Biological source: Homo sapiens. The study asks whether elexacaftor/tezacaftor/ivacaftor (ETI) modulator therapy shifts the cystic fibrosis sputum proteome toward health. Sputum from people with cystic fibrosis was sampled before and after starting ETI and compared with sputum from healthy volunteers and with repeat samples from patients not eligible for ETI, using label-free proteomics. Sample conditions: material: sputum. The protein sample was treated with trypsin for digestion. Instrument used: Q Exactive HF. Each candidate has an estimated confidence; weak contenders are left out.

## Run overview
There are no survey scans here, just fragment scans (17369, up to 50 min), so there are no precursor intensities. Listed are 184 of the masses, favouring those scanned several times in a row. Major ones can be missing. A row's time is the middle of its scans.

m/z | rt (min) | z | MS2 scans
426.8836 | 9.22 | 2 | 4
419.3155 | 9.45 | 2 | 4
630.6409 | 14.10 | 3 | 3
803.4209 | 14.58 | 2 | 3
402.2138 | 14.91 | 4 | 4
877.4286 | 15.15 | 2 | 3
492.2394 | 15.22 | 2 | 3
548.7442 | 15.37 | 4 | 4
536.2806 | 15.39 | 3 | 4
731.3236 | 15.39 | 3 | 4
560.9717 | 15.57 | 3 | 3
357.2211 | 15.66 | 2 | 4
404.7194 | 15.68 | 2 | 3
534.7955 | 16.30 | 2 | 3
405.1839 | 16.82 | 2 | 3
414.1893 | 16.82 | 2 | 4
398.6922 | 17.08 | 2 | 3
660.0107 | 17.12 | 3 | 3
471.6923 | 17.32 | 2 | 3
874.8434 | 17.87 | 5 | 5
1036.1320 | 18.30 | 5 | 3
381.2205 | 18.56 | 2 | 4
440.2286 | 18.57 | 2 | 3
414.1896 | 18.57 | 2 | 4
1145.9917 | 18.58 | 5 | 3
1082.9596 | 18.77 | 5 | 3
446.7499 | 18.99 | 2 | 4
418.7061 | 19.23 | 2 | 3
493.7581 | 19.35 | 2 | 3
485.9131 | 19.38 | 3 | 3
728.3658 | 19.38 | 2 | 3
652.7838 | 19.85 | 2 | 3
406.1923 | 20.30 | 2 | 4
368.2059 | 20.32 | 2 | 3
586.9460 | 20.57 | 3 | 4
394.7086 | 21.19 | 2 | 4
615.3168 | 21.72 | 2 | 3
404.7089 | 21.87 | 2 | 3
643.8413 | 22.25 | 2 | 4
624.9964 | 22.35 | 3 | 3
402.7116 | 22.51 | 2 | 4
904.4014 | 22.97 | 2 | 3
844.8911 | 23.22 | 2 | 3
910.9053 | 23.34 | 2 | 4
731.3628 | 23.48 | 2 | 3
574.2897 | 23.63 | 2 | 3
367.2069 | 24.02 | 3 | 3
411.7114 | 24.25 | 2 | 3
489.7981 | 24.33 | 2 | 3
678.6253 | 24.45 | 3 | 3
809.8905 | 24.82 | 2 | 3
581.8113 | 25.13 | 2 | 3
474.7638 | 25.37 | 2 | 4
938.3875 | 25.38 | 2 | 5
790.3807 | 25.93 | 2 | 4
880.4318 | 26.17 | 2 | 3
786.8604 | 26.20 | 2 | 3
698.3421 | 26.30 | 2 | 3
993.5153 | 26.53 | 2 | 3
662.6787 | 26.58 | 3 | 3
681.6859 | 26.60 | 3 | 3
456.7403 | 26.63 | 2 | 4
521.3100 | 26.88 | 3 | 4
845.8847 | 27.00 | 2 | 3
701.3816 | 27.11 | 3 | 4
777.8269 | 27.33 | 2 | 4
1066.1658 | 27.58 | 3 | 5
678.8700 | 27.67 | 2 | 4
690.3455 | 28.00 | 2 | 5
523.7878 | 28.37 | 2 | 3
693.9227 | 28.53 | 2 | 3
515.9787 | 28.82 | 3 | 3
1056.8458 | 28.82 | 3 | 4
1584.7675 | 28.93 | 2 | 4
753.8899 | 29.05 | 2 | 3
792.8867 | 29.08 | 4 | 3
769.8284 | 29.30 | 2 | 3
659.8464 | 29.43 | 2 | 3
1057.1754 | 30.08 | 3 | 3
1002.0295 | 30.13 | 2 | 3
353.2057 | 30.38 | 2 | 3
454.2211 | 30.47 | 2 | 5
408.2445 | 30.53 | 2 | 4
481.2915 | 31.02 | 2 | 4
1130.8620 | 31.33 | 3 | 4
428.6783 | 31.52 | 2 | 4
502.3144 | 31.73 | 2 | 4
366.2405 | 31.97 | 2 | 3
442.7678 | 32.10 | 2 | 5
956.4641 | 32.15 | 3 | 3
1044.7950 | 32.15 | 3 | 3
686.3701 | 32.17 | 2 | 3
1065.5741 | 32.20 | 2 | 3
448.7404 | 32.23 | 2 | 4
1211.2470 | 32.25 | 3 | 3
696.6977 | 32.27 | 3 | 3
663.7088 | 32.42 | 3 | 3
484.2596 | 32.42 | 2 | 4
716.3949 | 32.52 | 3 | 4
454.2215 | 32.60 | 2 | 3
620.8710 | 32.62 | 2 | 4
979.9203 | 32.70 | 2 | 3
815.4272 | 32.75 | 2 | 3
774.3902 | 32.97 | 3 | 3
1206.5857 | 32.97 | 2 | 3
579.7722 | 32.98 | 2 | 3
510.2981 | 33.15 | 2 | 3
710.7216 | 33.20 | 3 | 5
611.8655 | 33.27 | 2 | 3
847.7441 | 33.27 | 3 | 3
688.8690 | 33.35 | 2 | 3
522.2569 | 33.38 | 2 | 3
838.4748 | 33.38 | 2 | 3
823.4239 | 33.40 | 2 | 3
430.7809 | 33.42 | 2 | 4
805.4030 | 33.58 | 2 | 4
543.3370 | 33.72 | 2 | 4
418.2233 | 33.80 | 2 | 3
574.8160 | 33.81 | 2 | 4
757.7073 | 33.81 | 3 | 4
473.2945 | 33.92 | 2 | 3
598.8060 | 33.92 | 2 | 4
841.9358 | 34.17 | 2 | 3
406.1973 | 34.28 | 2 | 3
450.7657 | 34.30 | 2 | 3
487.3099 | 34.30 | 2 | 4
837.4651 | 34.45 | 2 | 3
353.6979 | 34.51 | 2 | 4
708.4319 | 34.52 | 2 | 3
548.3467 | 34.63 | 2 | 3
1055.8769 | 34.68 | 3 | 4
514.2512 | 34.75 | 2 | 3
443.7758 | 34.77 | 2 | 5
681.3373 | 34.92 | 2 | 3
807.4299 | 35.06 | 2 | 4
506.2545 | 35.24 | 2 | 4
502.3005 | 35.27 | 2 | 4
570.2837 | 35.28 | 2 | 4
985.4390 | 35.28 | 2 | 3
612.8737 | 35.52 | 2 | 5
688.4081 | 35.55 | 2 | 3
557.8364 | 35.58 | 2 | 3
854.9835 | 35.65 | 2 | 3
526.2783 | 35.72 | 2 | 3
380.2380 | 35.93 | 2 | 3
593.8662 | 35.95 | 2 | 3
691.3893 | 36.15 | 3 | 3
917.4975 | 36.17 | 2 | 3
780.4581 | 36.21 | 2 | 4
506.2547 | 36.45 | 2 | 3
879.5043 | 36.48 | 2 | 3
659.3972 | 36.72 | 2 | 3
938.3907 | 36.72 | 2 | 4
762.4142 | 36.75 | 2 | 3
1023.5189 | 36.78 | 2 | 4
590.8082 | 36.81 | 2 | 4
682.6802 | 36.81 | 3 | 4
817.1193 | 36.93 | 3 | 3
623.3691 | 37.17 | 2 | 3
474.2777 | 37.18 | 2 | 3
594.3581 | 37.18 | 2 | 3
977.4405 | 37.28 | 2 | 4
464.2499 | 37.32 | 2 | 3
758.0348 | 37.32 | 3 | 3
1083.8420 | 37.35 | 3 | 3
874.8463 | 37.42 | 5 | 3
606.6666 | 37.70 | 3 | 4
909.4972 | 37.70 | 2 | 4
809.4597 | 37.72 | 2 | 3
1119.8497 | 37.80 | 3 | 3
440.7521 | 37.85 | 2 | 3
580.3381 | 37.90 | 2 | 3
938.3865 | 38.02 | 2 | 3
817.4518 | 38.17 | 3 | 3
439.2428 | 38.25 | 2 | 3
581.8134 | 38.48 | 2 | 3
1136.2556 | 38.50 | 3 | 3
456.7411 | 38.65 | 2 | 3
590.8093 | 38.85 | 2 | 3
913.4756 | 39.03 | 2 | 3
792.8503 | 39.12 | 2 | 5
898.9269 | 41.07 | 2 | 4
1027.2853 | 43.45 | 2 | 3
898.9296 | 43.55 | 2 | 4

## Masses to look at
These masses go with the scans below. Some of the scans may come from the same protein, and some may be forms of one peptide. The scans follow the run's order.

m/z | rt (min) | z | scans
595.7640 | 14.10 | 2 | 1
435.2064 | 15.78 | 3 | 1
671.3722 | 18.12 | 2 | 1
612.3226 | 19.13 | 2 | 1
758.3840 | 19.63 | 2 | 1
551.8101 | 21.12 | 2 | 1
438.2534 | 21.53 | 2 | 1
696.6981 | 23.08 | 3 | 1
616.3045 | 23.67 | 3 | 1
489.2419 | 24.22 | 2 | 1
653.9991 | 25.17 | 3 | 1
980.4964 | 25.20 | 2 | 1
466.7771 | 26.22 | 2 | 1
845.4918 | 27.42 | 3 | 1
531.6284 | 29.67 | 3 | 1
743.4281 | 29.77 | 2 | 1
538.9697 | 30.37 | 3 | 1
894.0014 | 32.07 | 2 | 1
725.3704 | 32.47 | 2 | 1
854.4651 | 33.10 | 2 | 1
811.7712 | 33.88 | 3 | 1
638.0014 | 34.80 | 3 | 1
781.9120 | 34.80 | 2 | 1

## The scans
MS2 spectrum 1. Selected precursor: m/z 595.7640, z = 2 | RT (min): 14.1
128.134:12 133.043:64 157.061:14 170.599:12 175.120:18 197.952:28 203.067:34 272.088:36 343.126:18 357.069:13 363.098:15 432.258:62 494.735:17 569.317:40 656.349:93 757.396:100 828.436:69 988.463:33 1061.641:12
Proposed peptides:
* SDC(cam)ATSHGSLR, probability 0.99
Labelled peaks:
y1	175.120
y4	432.258
y5	569.317
y6	656.349
y7	757.396
y8	828.436
y9	988.463
y9++	494.735
b2	203.067
b3	363.098
immonium C(cam)	133.043

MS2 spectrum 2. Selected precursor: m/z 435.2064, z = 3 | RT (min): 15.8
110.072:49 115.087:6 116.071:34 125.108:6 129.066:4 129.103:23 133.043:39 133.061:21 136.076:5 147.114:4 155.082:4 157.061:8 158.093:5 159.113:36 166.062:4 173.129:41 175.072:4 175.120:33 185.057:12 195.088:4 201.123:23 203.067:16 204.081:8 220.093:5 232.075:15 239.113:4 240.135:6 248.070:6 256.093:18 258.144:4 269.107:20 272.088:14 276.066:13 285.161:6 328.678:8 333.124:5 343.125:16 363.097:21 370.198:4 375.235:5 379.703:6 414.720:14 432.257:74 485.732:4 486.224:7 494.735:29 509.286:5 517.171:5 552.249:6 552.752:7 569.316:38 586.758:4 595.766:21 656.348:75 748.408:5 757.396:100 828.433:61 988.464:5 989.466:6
Against scan 1, the neutral mass is about 113.08 Da heavier. The peaks in common include scan 1's y1, y4, y5, y6, y7, y8, y9 and y9++.
Proposed peptides:
* LSDC(cam)ATSHGSLR, probability 0.99
Labelled peaks:
y1	175.120
y3	375.235
y4	432.257
y5	569.316
y5++	285.161
y6	656.348
y6++	328.678
y7	757.396
y8	828.433
y8++	414.720
y9	988.464
y9++	494.735
y10++	552.249
y11++	595.766
b2	201.123
y1-NH3	158.093
y7-H2O++	370.198
y9-H2O++	485.732
y9-NH3++	486.224
y11-H2O++	586.758
a2	173.129
int SD-CO	175.072
int SD-H2O	185.057
int HG	195.088
int SD	203.067
int C(cam)A-CO	204.081
int C(cam)A	232.075
int GSL-H2O	240.135
int DC(cam)-CO	248.070
int GSL	258.144
int DC(cam)	276.066
int C(cam)AT	333.124
int SDC(cam)	363.097
immonium H	110.072
immonium C(cam)	133.043
y10++ isotope	552.752
y9 isotope	989.466

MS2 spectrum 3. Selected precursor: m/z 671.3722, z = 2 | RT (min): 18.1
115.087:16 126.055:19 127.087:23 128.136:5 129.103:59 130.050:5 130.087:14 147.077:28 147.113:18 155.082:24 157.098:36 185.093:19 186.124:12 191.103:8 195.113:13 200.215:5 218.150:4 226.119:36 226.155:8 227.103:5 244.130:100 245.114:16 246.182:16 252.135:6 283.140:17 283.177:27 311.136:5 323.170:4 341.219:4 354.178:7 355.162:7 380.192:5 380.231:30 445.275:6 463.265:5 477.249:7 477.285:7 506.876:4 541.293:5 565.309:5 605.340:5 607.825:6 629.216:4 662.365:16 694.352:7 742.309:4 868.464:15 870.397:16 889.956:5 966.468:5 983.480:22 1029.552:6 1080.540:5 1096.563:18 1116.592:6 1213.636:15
Proposed peptides:
* KPSANDQELLVK, probability 0.99
Labelled peaks:
y1	147.113
y2	246.182
y9	1029.552
y10	1116.592
y11	1213.636
b2	226.155
b8	870.397
b9	983.480
b10	1096.563
y1-H2O	129.103
y1-NH3	130.087
precursor-H2O++	662.365

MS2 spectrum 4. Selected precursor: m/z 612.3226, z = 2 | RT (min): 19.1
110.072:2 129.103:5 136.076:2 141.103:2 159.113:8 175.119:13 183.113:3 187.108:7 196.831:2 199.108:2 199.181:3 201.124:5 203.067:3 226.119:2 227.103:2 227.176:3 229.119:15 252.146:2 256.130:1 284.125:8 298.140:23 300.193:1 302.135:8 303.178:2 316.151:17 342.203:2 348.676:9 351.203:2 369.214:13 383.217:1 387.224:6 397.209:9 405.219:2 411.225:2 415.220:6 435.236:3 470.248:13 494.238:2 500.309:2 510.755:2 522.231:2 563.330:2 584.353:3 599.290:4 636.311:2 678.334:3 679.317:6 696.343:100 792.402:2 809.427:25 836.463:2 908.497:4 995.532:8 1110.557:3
Proposed peptides:
* LDSVLPESAHR, probability 0.99
Labelled peaks:
y1	175.119
y3	383.217
y4	470.248
y5	599.290
y6	696.343
y6++	348.676
y7	809.427
y7++	405.219
y8	908.497
y9	995.532
y10	1110.557
b2	229.119
b3	316.151
b4	415.220
y6-H2O	678.334
y6-NH3	679.317
y7-NH3	792.402
b3-H2O	298.140
b4-H2O	397.209
a2	201.124
a4	387.224
int SV-CO	159.113
int SV	187.108
int PE-CO	199.108
int DS	203.067
int PE	227.103
int DSV-H2O	284.125
int SVL	300.193
int DSV	302.135
int PESAH	522.231
immonium H	110.072

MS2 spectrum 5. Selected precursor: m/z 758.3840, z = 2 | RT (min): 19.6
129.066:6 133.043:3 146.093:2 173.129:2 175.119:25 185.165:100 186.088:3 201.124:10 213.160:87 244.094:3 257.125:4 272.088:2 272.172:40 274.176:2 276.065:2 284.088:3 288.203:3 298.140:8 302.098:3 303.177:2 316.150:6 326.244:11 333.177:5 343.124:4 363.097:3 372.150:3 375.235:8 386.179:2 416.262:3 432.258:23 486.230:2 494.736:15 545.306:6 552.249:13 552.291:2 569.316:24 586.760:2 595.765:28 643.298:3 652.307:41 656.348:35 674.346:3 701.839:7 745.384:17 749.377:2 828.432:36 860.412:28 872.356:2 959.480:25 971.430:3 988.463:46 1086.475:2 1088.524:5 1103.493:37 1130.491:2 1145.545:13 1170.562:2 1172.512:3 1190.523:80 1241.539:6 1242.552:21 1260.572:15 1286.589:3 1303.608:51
Relative to scan 2, this peptide measures about 212.16 Da heavier. Shared peaks include that scan's y4, y5, y6, y8, y9, y9++, y10++ and y11++.
Proposed peptides:
* LVLSDC(cam)ATSHGSLR, probability 0.99
Labelled peaks:
y1	175.119
y2	288.203
y3	375.235
y4	432.258
y5	569.316
y6	656.348
y8	828.432
y9	988.463
y9++	494.736
y10	1103.493
y10++	552.249
y11	1190.523
y11++	595.765
y12	1303.608
y12++	652.307
y13++	701.839
b2	213.160
b3	326.244
b8	860.412
y5-NH3	552.291
y9-NH3	971.430
y11-H2O	1172.512
y11-H2O++	586.760
y12-NH3	1286.589
y12-H2O++	643.298
a2	185.165
precursor-H2O++	749.377
int LS-CO	173.129
int LS	201.124
int DC(cam)	276.065
int LSD-H2O	298.140
int LSD	316.150
int SDC(cam)	363.097
immonium C(cam)	133.043

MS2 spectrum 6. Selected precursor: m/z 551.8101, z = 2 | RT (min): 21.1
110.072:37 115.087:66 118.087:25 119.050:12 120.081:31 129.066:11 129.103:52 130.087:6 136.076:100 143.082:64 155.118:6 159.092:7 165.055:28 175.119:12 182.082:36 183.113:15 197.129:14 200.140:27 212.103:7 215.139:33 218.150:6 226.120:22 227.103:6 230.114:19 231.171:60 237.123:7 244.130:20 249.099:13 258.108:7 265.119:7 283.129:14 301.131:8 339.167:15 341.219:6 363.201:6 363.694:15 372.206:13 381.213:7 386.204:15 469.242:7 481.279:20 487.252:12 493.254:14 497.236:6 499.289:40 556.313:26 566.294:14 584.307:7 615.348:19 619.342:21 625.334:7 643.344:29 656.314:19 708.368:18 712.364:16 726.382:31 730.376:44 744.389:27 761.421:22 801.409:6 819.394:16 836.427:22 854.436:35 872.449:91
Proposed peptides:
* AADKLGSTQIV, probability 0.99
Labelled peaks:
y1	118.087
y2	231.171
b2	143.082
b3	258.108
b4	386.204
b5	499.289
b6	556.313
b7	643.344
b8	744.389
b9	872.449
y3-H2O	341.219
b5-H2O	481.279
b7-H2O	625.334
b8-H2O	726.382
b8-H2O++	363.694
b9-H2O	854.436
a2	115.087
a3	230.114
a7	615.348
int DK	244.130

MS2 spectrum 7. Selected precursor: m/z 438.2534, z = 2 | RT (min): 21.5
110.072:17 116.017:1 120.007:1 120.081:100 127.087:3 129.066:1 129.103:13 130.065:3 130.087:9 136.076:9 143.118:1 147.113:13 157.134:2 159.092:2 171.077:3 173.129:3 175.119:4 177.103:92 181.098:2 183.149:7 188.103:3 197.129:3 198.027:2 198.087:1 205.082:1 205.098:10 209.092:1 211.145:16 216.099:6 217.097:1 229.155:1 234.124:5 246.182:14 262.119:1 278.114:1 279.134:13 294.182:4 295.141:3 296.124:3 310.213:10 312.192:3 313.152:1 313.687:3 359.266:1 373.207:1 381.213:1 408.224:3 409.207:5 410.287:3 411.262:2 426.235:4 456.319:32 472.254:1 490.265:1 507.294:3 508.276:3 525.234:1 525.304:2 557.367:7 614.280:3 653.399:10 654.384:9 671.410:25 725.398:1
Proposed peptides:
* GFNTPLVK, probability 0.99
Labelled peaks:
y1	147.113
y2	246.182
y3	359.266
y4	456.319
y5	557.367
y6	671.410
b2	205.098
y1-H2O	129.103
y1-NH3	130.087
y2-NH3	229.155
y6-H2O	653.399
y6-NH3	654.384
a2	177.103
int PL-CO	183.149
int NT-CO	188.103
int NT-H2O	198.087
int PL	211.145
int NT	216.099
int FN-CO	234.124
int FN	262.119
int TPL-H2O	294.182
int NTP-H2O	295.141
int PLV	310.213
int TPL	312.192
int NTP	313.152
int TPLV	411.262
int NTPL	426.235
immonium F	120.081

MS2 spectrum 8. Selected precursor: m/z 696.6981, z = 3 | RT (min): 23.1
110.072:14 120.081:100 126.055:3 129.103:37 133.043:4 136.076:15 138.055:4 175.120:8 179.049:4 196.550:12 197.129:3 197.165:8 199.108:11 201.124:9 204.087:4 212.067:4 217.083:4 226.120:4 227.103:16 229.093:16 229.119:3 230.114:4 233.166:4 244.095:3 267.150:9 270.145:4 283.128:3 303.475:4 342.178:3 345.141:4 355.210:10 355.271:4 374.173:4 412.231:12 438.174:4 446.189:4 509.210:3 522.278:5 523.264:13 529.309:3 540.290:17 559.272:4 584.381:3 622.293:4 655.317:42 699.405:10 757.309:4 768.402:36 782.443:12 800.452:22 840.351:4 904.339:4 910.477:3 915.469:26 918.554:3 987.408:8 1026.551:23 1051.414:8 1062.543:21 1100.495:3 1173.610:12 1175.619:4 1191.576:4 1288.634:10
Proposed peptides:
* KILTQDTPEFFIDQGHAK, probability 0.99
Labelled peaks:
y3	355.210
y4	412.231
y5	540.290
y6	655.317
y7	768.402
y8	915.469
y9	1062.543
y10	1191.576
y11	1288.634
b3	355.271
b5	584.381
b6	699.405
b7	800.452
b9	1026.551
b10	1173.610
y1-H2O	129.103
y2-NH3	201.124
y5-NH3	523.264
b7-H2O	782.443
int TP	199.108
int DT	217.083
int PE	227.103
int ID	229.119
int TQ	230.114
int QD	244.095
int TQD	345.141
int PEF	374.173
int DQGH	438.174
int TQDT	446.189
immonium H	110.072
immonium F	120.081

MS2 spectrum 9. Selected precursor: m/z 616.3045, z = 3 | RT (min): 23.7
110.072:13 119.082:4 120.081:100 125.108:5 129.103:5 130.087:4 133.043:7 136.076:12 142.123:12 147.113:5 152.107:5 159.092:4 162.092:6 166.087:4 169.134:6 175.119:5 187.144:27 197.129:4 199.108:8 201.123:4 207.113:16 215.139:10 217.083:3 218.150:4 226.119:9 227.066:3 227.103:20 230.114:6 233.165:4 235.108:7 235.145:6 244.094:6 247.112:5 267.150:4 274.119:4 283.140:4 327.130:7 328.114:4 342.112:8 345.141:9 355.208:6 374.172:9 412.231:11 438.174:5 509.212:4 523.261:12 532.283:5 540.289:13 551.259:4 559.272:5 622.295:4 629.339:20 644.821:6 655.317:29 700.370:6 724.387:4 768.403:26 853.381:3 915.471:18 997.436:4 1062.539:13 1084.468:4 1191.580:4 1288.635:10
Against scan 8, this peptide measures about 241.18 Da lighter. Recurring here: scan 8's y4, y5, y6, y7, y8, y9, y10 and y11. Moved by the same mass: that scan's b7 to 559.272 (b5 here).
Proposed peptides:
* LTQDTPEFFIDQGHAK, probability 0.99
Labelled peaks:
y1	147.113
y2	218.150
y3	355.208
y4	412.231
y5	540.289
y6	655.317
y7	768.403
y8	915.471
y9	1062.539
y10	1191.580
y11	1288.635
y11++	644.821
b2	215.139
b5	559.272
y1-H2O	129.103
y1-NH3	130.087
y2-NH3	201.123
y5-NH3	523.261
b2-H2O	197.129
a2	187.144
int TP	199.108
int DT	217.083
int PE	227.103
int TQ	230.114
int QD	244.094
int TQD-H2O	327.130
int TQD	345.141
int PEF	374.172
int DQGH	438.174
immonium H	110.072
immonium F	120.081

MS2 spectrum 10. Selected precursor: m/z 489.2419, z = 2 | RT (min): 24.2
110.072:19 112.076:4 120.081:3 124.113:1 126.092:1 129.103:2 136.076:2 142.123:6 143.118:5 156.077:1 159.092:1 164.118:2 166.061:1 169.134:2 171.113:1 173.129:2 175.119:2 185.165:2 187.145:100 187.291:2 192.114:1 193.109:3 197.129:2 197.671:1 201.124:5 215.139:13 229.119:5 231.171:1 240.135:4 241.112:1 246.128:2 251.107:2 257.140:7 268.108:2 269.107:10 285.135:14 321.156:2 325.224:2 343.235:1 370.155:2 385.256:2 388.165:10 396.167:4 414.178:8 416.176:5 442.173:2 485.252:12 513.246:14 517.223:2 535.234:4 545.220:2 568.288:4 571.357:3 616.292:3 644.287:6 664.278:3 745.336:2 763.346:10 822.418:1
Proposed peptides:
* TIVEFHMT, probability 0.99
Labelled peaks:
y2	251.107
y3	388.165
y4	535.234
y5	664.278
y6	763.346
b2	215.139
y3-H2O	370.155
y4-H2O	517.223
y6-H2O	745.336
b2-H2O	197.129
a2	187.145
int VE-CO	201.124
int VE	229.119
int HM-CO	241.112
int FH-CO	257.140
int HM	269.107
int FH	285.135
int EFH-H2O	396.167
int EFH	414.178
int FHM	416.176
int VEFH	513.246
int EFHM	545.220
immonium H	110.072
immonium F	120.081

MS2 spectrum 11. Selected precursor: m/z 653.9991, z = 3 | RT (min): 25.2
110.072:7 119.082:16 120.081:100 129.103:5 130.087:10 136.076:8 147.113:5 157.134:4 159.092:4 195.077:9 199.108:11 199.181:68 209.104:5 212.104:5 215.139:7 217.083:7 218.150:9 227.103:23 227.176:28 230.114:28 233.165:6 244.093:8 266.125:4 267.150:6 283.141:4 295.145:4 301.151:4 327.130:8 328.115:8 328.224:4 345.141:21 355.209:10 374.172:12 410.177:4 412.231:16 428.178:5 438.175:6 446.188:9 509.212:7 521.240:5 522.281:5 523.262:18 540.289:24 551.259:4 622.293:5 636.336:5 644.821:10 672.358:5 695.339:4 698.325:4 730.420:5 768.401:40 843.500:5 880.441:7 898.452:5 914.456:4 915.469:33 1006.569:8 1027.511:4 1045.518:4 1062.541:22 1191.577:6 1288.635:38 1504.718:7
Against scan 9, the neutral mass is about 113.08 Da heavier. The peaks in common include that scan's y4, y5, y7, y8, y9, y10, y11 and y11++. Shifted by that mass: scan 9's b2 to 328.224 (b3 here), b5 to 672.358 (b6 here).
Proposed peptides:
* ILTQDTPEFFIDQGHAK, probability 0.99
Labelled peaks:
y1	147.113
y2	218.150
y3	355.209
y4	412.231
y5	540.289
y7	768.401
y8	915.469
y9	1062.541
y10	1191.577
y11	1288.635
y11++	644.821
y12++	695.339
y13	1504.718
b2	227.176
b3	328.224
b6	672.358
b8	898.452
b9	1045.518
y1-H2O	129.103
y1-NH3	130.087
y5-NH3	523.262
b8-H2O	880.441
b9-H2O	1027.511
a2	199.181
int TP	199.108
int HA	209.104
int TQ-H2O	212.104
int LT	215.139
int DT	217.083
int PE	227.103
int TQ	230.114
int QD	244.093
int GHA	266.125
int FF-CO	267.150
int FF	295.145
int TQD-H2O	327.130
int TQD	345.141
int PEF	374.172
int DQGH	438.175
int TQDT	446.188
int PEFF	521.240
immonium H	110.072
immonium F	120.081

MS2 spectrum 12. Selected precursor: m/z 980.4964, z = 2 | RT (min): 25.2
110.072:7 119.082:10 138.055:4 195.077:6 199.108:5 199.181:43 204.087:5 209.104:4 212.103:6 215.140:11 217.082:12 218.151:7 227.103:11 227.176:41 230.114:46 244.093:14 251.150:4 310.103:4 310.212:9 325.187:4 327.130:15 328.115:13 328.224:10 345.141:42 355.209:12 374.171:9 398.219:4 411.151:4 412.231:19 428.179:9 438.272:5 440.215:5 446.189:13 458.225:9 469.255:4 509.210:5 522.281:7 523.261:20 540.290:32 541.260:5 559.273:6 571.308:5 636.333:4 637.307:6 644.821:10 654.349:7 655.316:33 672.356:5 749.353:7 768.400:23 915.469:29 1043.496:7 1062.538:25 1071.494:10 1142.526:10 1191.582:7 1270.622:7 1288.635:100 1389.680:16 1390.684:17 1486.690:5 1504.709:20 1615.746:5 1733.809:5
The same neutral mass as scan 11, at another charge and at about the same time. Shared peaks include that scan's y5, y7, y8, y9, y10, y11, y11++ and y13.
Proposed peptides:
* ILTQDTPEFFIDQGHAK, probability 0.99
Labelled peaks:
y2	218.151
y3	355.209
y4	412.231
y5	540.290
y6	655.316
y7	768.400
y8	915.469
y9	1062.538
y10	1191.582
y11	1288.635
y11++	644.821
y12	1389.680
y13	1504.709
y15	1733.809
b2	227.176
b3	328.224
b5	571.308
b6	672.356
y5-NH3	523.261
y6-H2O	637.307
y11-H2O	1270.622
y13-H2O	1486.690
y14-NH3	1615.746
b3-H2O	310.212
b4-H2O	438.272
b6-H2O	654.349
a2	199.181
int TP	199.108
int HA	209.104
int TQ-H2O	212.103
int LT	215.140
int DT	217.082
int PE	227.103
int TQ	230.114
int QD	244.093
int TQD-H2O	327.130
int TQD	345.141
int PEF	374.171
int TQDT	446.189
int LTQD	458.225
int PEFFID	749.353
immonium H	110.072
y12 isotope	1390.684

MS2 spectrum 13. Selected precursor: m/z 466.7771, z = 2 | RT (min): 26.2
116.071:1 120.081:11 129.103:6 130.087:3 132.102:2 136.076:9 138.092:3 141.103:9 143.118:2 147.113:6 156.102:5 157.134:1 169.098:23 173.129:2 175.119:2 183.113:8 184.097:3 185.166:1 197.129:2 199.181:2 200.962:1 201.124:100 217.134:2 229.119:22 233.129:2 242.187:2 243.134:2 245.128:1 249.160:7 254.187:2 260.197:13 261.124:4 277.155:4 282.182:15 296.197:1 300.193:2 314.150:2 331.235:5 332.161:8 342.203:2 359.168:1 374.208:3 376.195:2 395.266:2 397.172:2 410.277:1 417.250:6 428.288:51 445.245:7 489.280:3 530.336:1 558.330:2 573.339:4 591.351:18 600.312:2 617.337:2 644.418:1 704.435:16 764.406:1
Proposed peptides:
* DLLYPAIK, probability 0.99
Labelled peaks:
y1	147.113
y2	260.197
y3	331.235
y4	428.288
y5	591.351
y6	704.435
b2	229.119
b3	342.203
y1-H2O	129.103
y1-NH3	130.087
y2-H2O	242.187
y4-H2O	410.277
a2	201.124
int PA-CO	141.103
int PA	169.098
int YP-CO	233.129
int LY-CO	249.160
int YP	261.124
int LY	277.155
int PAI	282.182
int YPA	332.161
int LYP	374.208
int LYPA	445.245
immonium Y	136.076

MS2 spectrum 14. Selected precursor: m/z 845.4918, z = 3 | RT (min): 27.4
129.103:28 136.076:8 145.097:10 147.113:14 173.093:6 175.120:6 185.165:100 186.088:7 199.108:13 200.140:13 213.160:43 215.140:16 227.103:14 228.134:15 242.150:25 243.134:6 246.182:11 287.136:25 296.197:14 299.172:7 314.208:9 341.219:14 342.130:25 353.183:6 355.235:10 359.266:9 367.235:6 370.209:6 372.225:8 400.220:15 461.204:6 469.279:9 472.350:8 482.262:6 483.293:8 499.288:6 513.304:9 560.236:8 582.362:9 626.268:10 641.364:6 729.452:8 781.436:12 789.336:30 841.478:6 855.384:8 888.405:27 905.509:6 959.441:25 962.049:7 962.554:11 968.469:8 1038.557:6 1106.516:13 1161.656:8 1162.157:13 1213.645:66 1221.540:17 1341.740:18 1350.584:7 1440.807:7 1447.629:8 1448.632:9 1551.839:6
Against scan 3, the neutral mass is about 1192.72 Da heavier. The peaks in common include scan 3's y1, y2 and y11.
Proposed peptides:
* VITANILQLQVKPSANDQELLVK, probability 0.99
Labelled peaks:
y1	147.113
y2	246.182
y3	359.266
y4	472.350
y6	729.452
y11	1213.645
y12	1341.740
y13	1440.807
y15++	841.478
y16++	905.509
y17++	962.049
y21++	1161.656
b2	213.160
b3	314.208
b5	499.288
y1-H2O	129.103
y14-NH3	1551.839
b3-H2O	296.197
b4-H2O	367.235
b5-NH3	482.262
a2	185.165
int TAN	287.136
int ANI	299.172
int NIL	341.219
int ILQ	355.235
int QLQ	370.209
int ITAN	400.220
int NILQ	469.279
int LQLQ	483.293
y17++ isotope	962.554
y21++ isotope	1162.157

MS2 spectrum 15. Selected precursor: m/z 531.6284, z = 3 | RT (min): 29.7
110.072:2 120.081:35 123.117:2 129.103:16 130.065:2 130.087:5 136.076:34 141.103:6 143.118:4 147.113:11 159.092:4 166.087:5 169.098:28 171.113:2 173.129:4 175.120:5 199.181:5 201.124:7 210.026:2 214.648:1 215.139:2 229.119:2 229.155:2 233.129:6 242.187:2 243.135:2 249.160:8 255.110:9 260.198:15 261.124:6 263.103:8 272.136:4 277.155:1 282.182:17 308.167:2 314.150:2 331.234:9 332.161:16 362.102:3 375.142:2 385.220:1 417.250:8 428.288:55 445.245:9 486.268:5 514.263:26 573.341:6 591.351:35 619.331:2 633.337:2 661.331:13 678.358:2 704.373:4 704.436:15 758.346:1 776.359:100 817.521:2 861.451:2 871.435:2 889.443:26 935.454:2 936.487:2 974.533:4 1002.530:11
Compared with scan 13, the neutral mass is about 660.32 Da heavier. Shared peaks include scan 13's y1, y2, y3, y4, y5 and y6. Moved by the same mass: that scan's b2 to 889.443 (b7 here), b3 to 1002.530 (b8 here).
Proposed peptides:
* DRLEFDLLYPAIK, probability 0.99
Labelled peaks:
y1	147.113
y2	260.198
y3	331.234
y4	428.288
y4++	214.648
y5	591.351
y6	704.436
y7	817.521
b2	272.136
b3	385.220
b4	514.263
b5	661.331
b6	776.359
b7	889.443
b8	1002.530
y1-H2O	129.103
y1-NH3	130.087
y2-H2O	242.187
b2-NH3	255.110
b6-H2O	758.346
b7-H2O	871.435
a4	486.268
a5	633.337
a7	861.451
a8	974.533
int PA-CO	141.103
int PA	169.098
int DL-CO	201.124
int LE-CO	215.139
int DL	229.119
int YP-CO	233.129
int LE	243.135
int LY-CO	249.160
int YP	261.124
int FD	263.103
int LY	277.155
int PAI	282.182
int YPA	332.161
int LYPA	445.245
immonium F	120.081
immonium Y	136.076

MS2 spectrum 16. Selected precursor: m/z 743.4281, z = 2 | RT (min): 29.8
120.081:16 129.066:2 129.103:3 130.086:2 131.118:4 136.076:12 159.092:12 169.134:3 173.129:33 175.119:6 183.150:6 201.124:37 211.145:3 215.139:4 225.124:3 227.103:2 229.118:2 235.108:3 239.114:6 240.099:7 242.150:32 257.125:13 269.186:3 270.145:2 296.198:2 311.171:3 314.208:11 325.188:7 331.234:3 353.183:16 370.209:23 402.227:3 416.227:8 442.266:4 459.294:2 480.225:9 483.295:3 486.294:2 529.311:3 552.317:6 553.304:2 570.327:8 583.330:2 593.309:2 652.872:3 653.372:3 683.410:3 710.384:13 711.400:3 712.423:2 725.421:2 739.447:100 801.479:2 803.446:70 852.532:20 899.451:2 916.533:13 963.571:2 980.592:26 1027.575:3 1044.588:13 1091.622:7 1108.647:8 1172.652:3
Proposed peptides:
* SILQQLPLLSAM(ox)R, probability 0.99
Labelled peaks:
y1	175.119
y4	480.225
y5	593.309
y7	803.446
y7++	402.227
y8	916.533
y9	1044.588
y10	1172.652
b2	201.124
b3	314.208
b4	442.266
b5	570.327
b6	683.410
y4-CH4SO	416.227
y5-CH4SO	529.311
y7-CH4SO	739.447
y8-CH4SO	852.532
y9-CH4SO	980.592
y10-CH4SO	1108.647
b3-H2O	296.198
b5-H2O	552.317
b5-NH3	553.304
a2	173.129
int LQQ	370.209
int ILQQ	483.295

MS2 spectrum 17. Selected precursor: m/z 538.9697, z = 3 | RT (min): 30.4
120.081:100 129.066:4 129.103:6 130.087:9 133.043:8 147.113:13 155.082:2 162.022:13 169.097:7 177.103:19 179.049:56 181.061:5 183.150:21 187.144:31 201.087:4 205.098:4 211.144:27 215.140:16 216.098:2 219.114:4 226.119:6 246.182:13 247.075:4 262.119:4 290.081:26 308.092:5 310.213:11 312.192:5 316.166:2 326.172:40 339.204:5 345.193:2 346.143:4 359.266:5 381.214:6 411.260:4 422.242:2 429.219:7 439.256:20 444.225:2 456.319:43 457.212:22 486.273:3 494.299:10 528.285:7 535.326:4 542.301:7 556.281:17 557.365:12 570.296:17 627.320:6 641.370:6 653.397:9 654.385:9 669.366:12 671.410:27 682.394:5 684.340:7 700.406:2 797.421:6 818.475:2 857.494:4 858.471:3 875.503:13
Relative to scan 7, this peptide measures about 739.40 Da heavier. Shared peaks include scan 7's y1, y2, y3, y4, y5 and y6.
Proposed peptides:
* IPLDMVAGFNTPLVK, probability 0.99
Labelled peaks:
y1	147.113
y2	246.182
y3	359.266
y4	456.319
y5	557.365
y6	671.410
y7	818.475
y8	875.503
b2	211.144
b4	439.256
b5	570.296
b6	669.366
b8	797.421
y1-H2O	129.103
y1-NH3	130.087
y6-H2O	653.397
y6-NH3	654.385
y8-H2O	857.494
y8-NH3	858.471
a2	183.150
a4	411.260
a5	542.301
a6	641.370
int AG	129.066
int GF-CO	177.103
int GF	205.098
int NT	216.098
int DM	247.075
int FN	262.119
int PLV	310.213
int TPL	312.192
int PLD	326.172
int DMV	346.143
int PLDM	457.212
int PLDMV	556.281
int PLDMVA	627.320
immonium F	120.081

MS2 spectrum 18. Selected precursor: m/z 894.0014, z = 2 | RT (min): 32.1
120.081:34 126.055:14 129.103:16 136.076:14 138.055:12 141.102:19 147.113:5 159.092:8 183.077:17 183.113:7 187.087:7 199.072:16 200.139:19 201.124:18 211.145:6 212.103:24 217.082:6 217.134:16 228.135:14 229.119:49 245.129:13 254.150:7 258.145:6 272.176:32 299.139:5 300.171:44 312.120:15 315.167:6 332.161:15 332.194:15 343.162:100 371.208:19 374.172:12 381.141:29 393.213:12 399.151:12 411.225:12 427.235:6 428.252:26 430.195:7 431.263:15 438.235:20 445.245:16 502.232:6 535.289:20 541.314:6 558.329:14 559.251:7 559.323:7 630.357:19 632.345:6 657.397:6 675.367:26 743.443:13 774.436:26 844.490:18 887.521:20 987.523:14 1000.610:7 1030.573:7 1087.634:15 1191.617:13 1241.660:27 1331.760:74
Proposed peptides:
* LDNIPFSLIVSQDVVK, probability 0.99
Labelled peaks:
y1	147.113
y6	675.367
y7	774.436
y8	887.521
y9	1000.610
y10	1087.634
y12	1331.760
b2	229.119
b3	343.162
y1-H2O	129.103
b4-H2O	438.235
b5-H2O	535.289
a2	201.124
a3	315.167
int PFS	332.161
int IVSQ	428.252
int VSQD	430.195
int IPFS	445.245
int PFSLI	558.329
int PFSLIV	657.397
immonium F	120.081

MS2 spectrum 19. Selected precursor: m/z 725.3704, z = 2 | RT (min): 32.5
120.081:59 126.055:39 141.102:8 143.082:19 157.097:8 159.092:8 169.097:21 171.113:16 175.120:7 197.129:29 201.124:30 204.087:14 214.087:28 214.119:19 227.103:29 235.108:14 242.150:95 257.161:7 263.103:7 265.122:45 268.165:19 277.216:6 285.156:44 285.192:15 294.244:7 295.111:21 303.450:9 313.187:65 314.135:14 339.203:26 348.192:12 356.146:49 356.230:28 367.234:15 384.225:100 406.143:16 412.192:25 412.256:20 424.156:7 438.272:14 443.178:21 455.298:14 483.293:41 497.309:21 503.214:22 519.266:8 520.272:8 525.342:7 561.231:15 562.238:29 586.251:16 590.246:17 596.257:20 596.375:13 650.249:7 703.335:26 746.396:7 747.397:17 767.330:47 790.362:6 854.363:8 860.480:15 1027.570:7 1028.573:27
Proposed peptides:
* AAVAAVLSPEEFM(ox)V, probability 0.99
Labelled peaks:
y2	265.122
y3	412.192
y6	767.330
y7	854.363
b2	143.082
b3	242.150
b4	313.187
b5	384.225
b6	483.293
b7	596.375
y2-CH4SO	201.124
y3-CH4SO	348.192
y6-CH4SO	703.335
y7-CH4SO	790.362
a4	285.192
a5	356.230
a6	455.298
int SPE	314.135
int PEE	356.146
int EFM(ox)-H2O	406.143
int EFM(ox)	424.156
int SPEE	443.178
int PEEF	503.214
int PEEFM(ox)	650.249
immonium F	120.081

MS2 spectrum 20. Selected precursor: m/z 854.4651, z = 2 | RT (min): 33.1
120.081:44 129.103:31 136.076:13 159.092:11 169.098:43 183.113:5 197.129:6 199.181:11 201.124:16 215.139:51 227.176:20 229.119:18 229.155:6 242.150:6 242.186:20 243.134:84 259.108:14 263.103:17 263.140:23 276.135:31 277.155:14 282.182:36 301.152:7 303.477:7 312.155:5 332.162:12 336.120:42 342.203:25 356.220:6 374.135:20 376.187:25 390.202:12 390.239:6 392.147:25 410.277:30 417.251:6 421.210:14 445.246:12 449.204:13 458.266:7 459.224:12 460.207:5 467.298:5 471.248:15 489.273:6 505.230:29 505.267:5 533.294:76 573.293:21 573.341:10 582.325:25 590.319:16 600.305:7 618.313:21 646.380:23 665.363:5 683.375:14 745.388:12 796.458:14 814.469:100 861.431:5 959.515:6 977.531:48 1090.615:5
Proposed peptides:
* LEFDLLYPAIKGDTI, probability 0.99
Labelled peaks:
y5	533.294
y6	646.380
y8	814.469
y9	977.531
y9++	489.273
y10	1090.615
b2	243.134
b3	390.202
b4	505.230
b5	618.313
y8-H2O	796.458
y9-H2O	959.515
b5-H2O	600.305
a2	215.139
a5	590.319
int PA	169.098
int LL-CO	199.181
int DL-CO	201.124
int LL	227.176
int DL	229.119
int IK	242.186
int FD	263.103
int LY	277.155
int PAI	282.182
int KGD	301.152
int YPA	332.162
int DLL	342.203
int EFD-H2O	374.135
int FDL	376.187
int LLY	390.239
int EFD	392.147
int PAIK	410.277
int LYPA	445.246
int PAIKG	467.298
int DLLY	505.267
int PAIKGD	582.325
immonium F	120.081
immonium Y	136.076

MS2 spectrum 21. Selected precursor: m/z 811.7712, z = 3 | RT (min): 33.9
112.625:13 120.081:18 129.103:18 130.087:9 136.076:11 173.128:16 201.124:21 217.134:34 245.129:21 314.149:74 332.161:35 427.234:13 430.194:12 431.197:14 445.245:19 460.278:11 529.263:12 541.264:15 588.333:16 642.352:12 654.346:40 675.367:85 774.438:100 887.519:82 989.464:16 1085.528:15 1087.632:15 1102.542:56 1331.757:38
Relative to scan 18, this peptide measures about 646.30 Da heavier. The peaks in common include scan 18's y6, y7, y8, y10 and y12. Shifted by that mass: scan 18's b3 to 989.464 (b9 here).
Proposed peptides:
* SLTM(ox)PTLDNIPFSLIVSQDVVK, probability 0.90
Labelled peaks:
y3++	173.128
y4	460.278
y5	588.333
y6	675.367
y7	774.438
y8	887.519
y10	1087.632
y12	1331.757
b2	201.124
b9	989.464
b10	1102.542
y1-H2O	129.103
y1-NH3	130.087
b4-H2O	431.197
b10-NH3	1085.528
int PF-CO	217.134
int PF	245.129
int PFS-H2O	314.149
int PFS	332.161
int VSQD	430.194
int IPFS	445.245
int PTLDN	541.264
int PTLDNI	654.346
immonium F	120.081

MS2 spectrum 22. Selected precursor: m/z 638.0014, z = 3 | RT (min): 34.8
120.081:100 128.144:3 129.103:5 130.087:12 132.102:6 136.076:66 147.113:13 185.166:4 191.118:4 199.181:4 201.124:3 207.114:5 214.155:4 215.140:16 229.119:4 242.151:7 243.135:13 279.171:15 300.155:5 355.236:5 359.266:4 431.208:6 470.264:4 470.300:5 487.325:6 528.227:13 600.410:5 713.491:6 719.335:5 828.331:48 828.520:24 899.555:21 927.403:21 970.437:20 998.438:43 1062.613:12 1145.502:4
Proposed peptides:
* IEASFNGMYADLLQLVK, probability 0.99
Labelled peaks:
y1	147.113
y3	359.266
y4	487.325
y5	600.410
y6	713.491
y7	828.520
y8	899.555
y9	1062.613
b2	243.135
b7	719.335
y1-H2O	129.103
y1-NH3	130.087
y4-NH3	470.300
a2	215.140
int DL-CO	201.124
int LQ-CO	214.155
int DL	229.119
int LQ	242.151
int ADL	300.155
int LLQ	355.236
int DLLQ	470.264
immonium F	120.081
immonium Y	136.076

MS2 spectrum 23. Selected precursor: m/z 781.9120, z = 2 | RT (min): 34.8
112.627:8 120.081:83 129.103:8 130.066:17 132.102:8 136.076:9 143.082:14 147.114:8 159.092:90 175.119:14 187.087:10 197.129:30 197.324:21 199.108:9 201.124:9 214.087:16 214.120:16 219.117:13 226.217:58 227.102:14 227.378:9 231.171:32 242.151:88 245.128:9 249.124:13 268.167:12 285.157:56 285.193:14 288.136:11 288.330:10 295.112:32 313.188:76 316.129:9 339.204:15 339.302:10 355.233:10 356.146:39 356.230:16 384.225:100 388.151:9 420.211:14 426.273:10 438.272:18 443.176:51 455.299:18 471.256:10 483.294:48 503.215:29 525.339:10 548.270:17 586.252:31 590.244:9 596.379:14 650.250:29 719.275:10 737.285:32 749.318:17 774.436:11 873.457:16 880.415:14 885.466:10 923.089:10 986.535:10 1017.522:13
Relative to scan 19, this peptide measures about 113.08 Da heavier. The peaks in common include scan 19's b2, b3, b4, b5, b6 and b7. Moved by the same mass: scan 19's y6 to 880.415 (y7 here).
Proposed peptides:
* AAVAAVLSPEEFM(ox)VL, probability 0.90
* AAVAAVLSP(ox)EEFMVL, probability 0.05
The fragments leave the site open.
Labelled peaks (best match):
y1	132.102
y2	231.171
y7	880.415
b2	143.082
b3	242.151
b4	313.188
b5	384.225
b6	483.294
b7	596.379
a4	285.193
a5	356.230
a6	455.299
int AAVL	355.233
int PEE	356.146
int SPEE	443.176
int PEEF	503.215
int PEEFM(ox)	650.250
int PEEFM(ox)V	749.318
immonium F	120.081

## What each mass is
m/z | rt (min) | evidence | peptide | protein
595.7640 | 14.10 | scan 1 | SDC(cam)ATSHGSLR | BPIFB1
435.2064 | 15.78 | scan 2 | LSDC(cam)ATSHGSLR | BPIFB1
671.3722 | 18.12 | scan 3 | KPSANDQELLVK | BPIFB1
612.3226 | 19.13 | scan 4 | LDSVLPESAHR | BPIFB1
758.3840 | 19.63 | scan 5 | LVLSDC(cam)ATSHGSLR | BPIFB1
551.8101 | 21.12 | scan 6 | AADKLGSTQIV | BPIFB1
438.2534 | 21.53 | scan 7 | GFNTPLVK | BPIFB1
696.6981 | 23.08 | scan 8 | KILTQDTPEFFIDQGHAK | BPIFB1
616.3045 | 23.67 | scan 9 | LTQDTPEFFIDQGHAK | BPIFB1
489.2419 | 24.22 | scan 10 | TIVEFHMT | BPIFB1
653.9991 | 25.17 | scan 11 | ILTQDTPEFFIDQGHAK | BPIFB1
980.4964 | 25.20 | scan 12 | ILTQDTPEFFIDQGHAK | BPIFB1
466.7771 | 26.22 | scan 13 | DLLYPAIK | BPIFB1
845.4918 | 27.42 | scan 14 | VITANILQLQVKPSANDQELLVK | BPIFB1
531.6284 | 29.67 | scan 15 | DRLEFDLLYPAIK | BPIFB1
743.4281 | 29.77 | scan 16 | SILQQLPLLSAM(ox)R | BPIFB1
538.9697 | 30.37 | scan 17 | IPLDMVAGFNTPLVK | BPIFB1
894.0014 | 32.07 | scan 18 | LDNIPFSLIVSQDVVK | BPIFB1
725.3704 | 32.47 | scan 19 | AAVAAVLSPEEFM(ox)V | BPIFB1
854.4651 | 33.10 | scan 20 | LEFDLLYPAIKGDTI | BPIFB1
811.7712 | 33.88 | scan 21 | SLTM(ox)PTLDNIPFSLIVSQDVVK | BPIFB1
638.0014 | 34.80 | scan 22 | IEASFNGMYADLLQLVK | BPIFB1
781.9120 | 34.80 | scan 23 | AAVAAVLSPEEFM(ox)VL (site uncertain) | BPIFB1

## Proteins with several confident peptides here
- Scans 1, 2, 3, 4, 5, 6, 7, 8, 9, 10, 11, 12, 13, 14, 15, 16, 17, 18, 19, 20, 21, 22 and 23: 22 peptides of BPI fold-containing family B member 1 (BPIFB1, Q8TDL5). These scans cover residues 51-63, 89-134, 153-166, 204-220, 228-244, 269-316 and 328-356 of its 484 residues.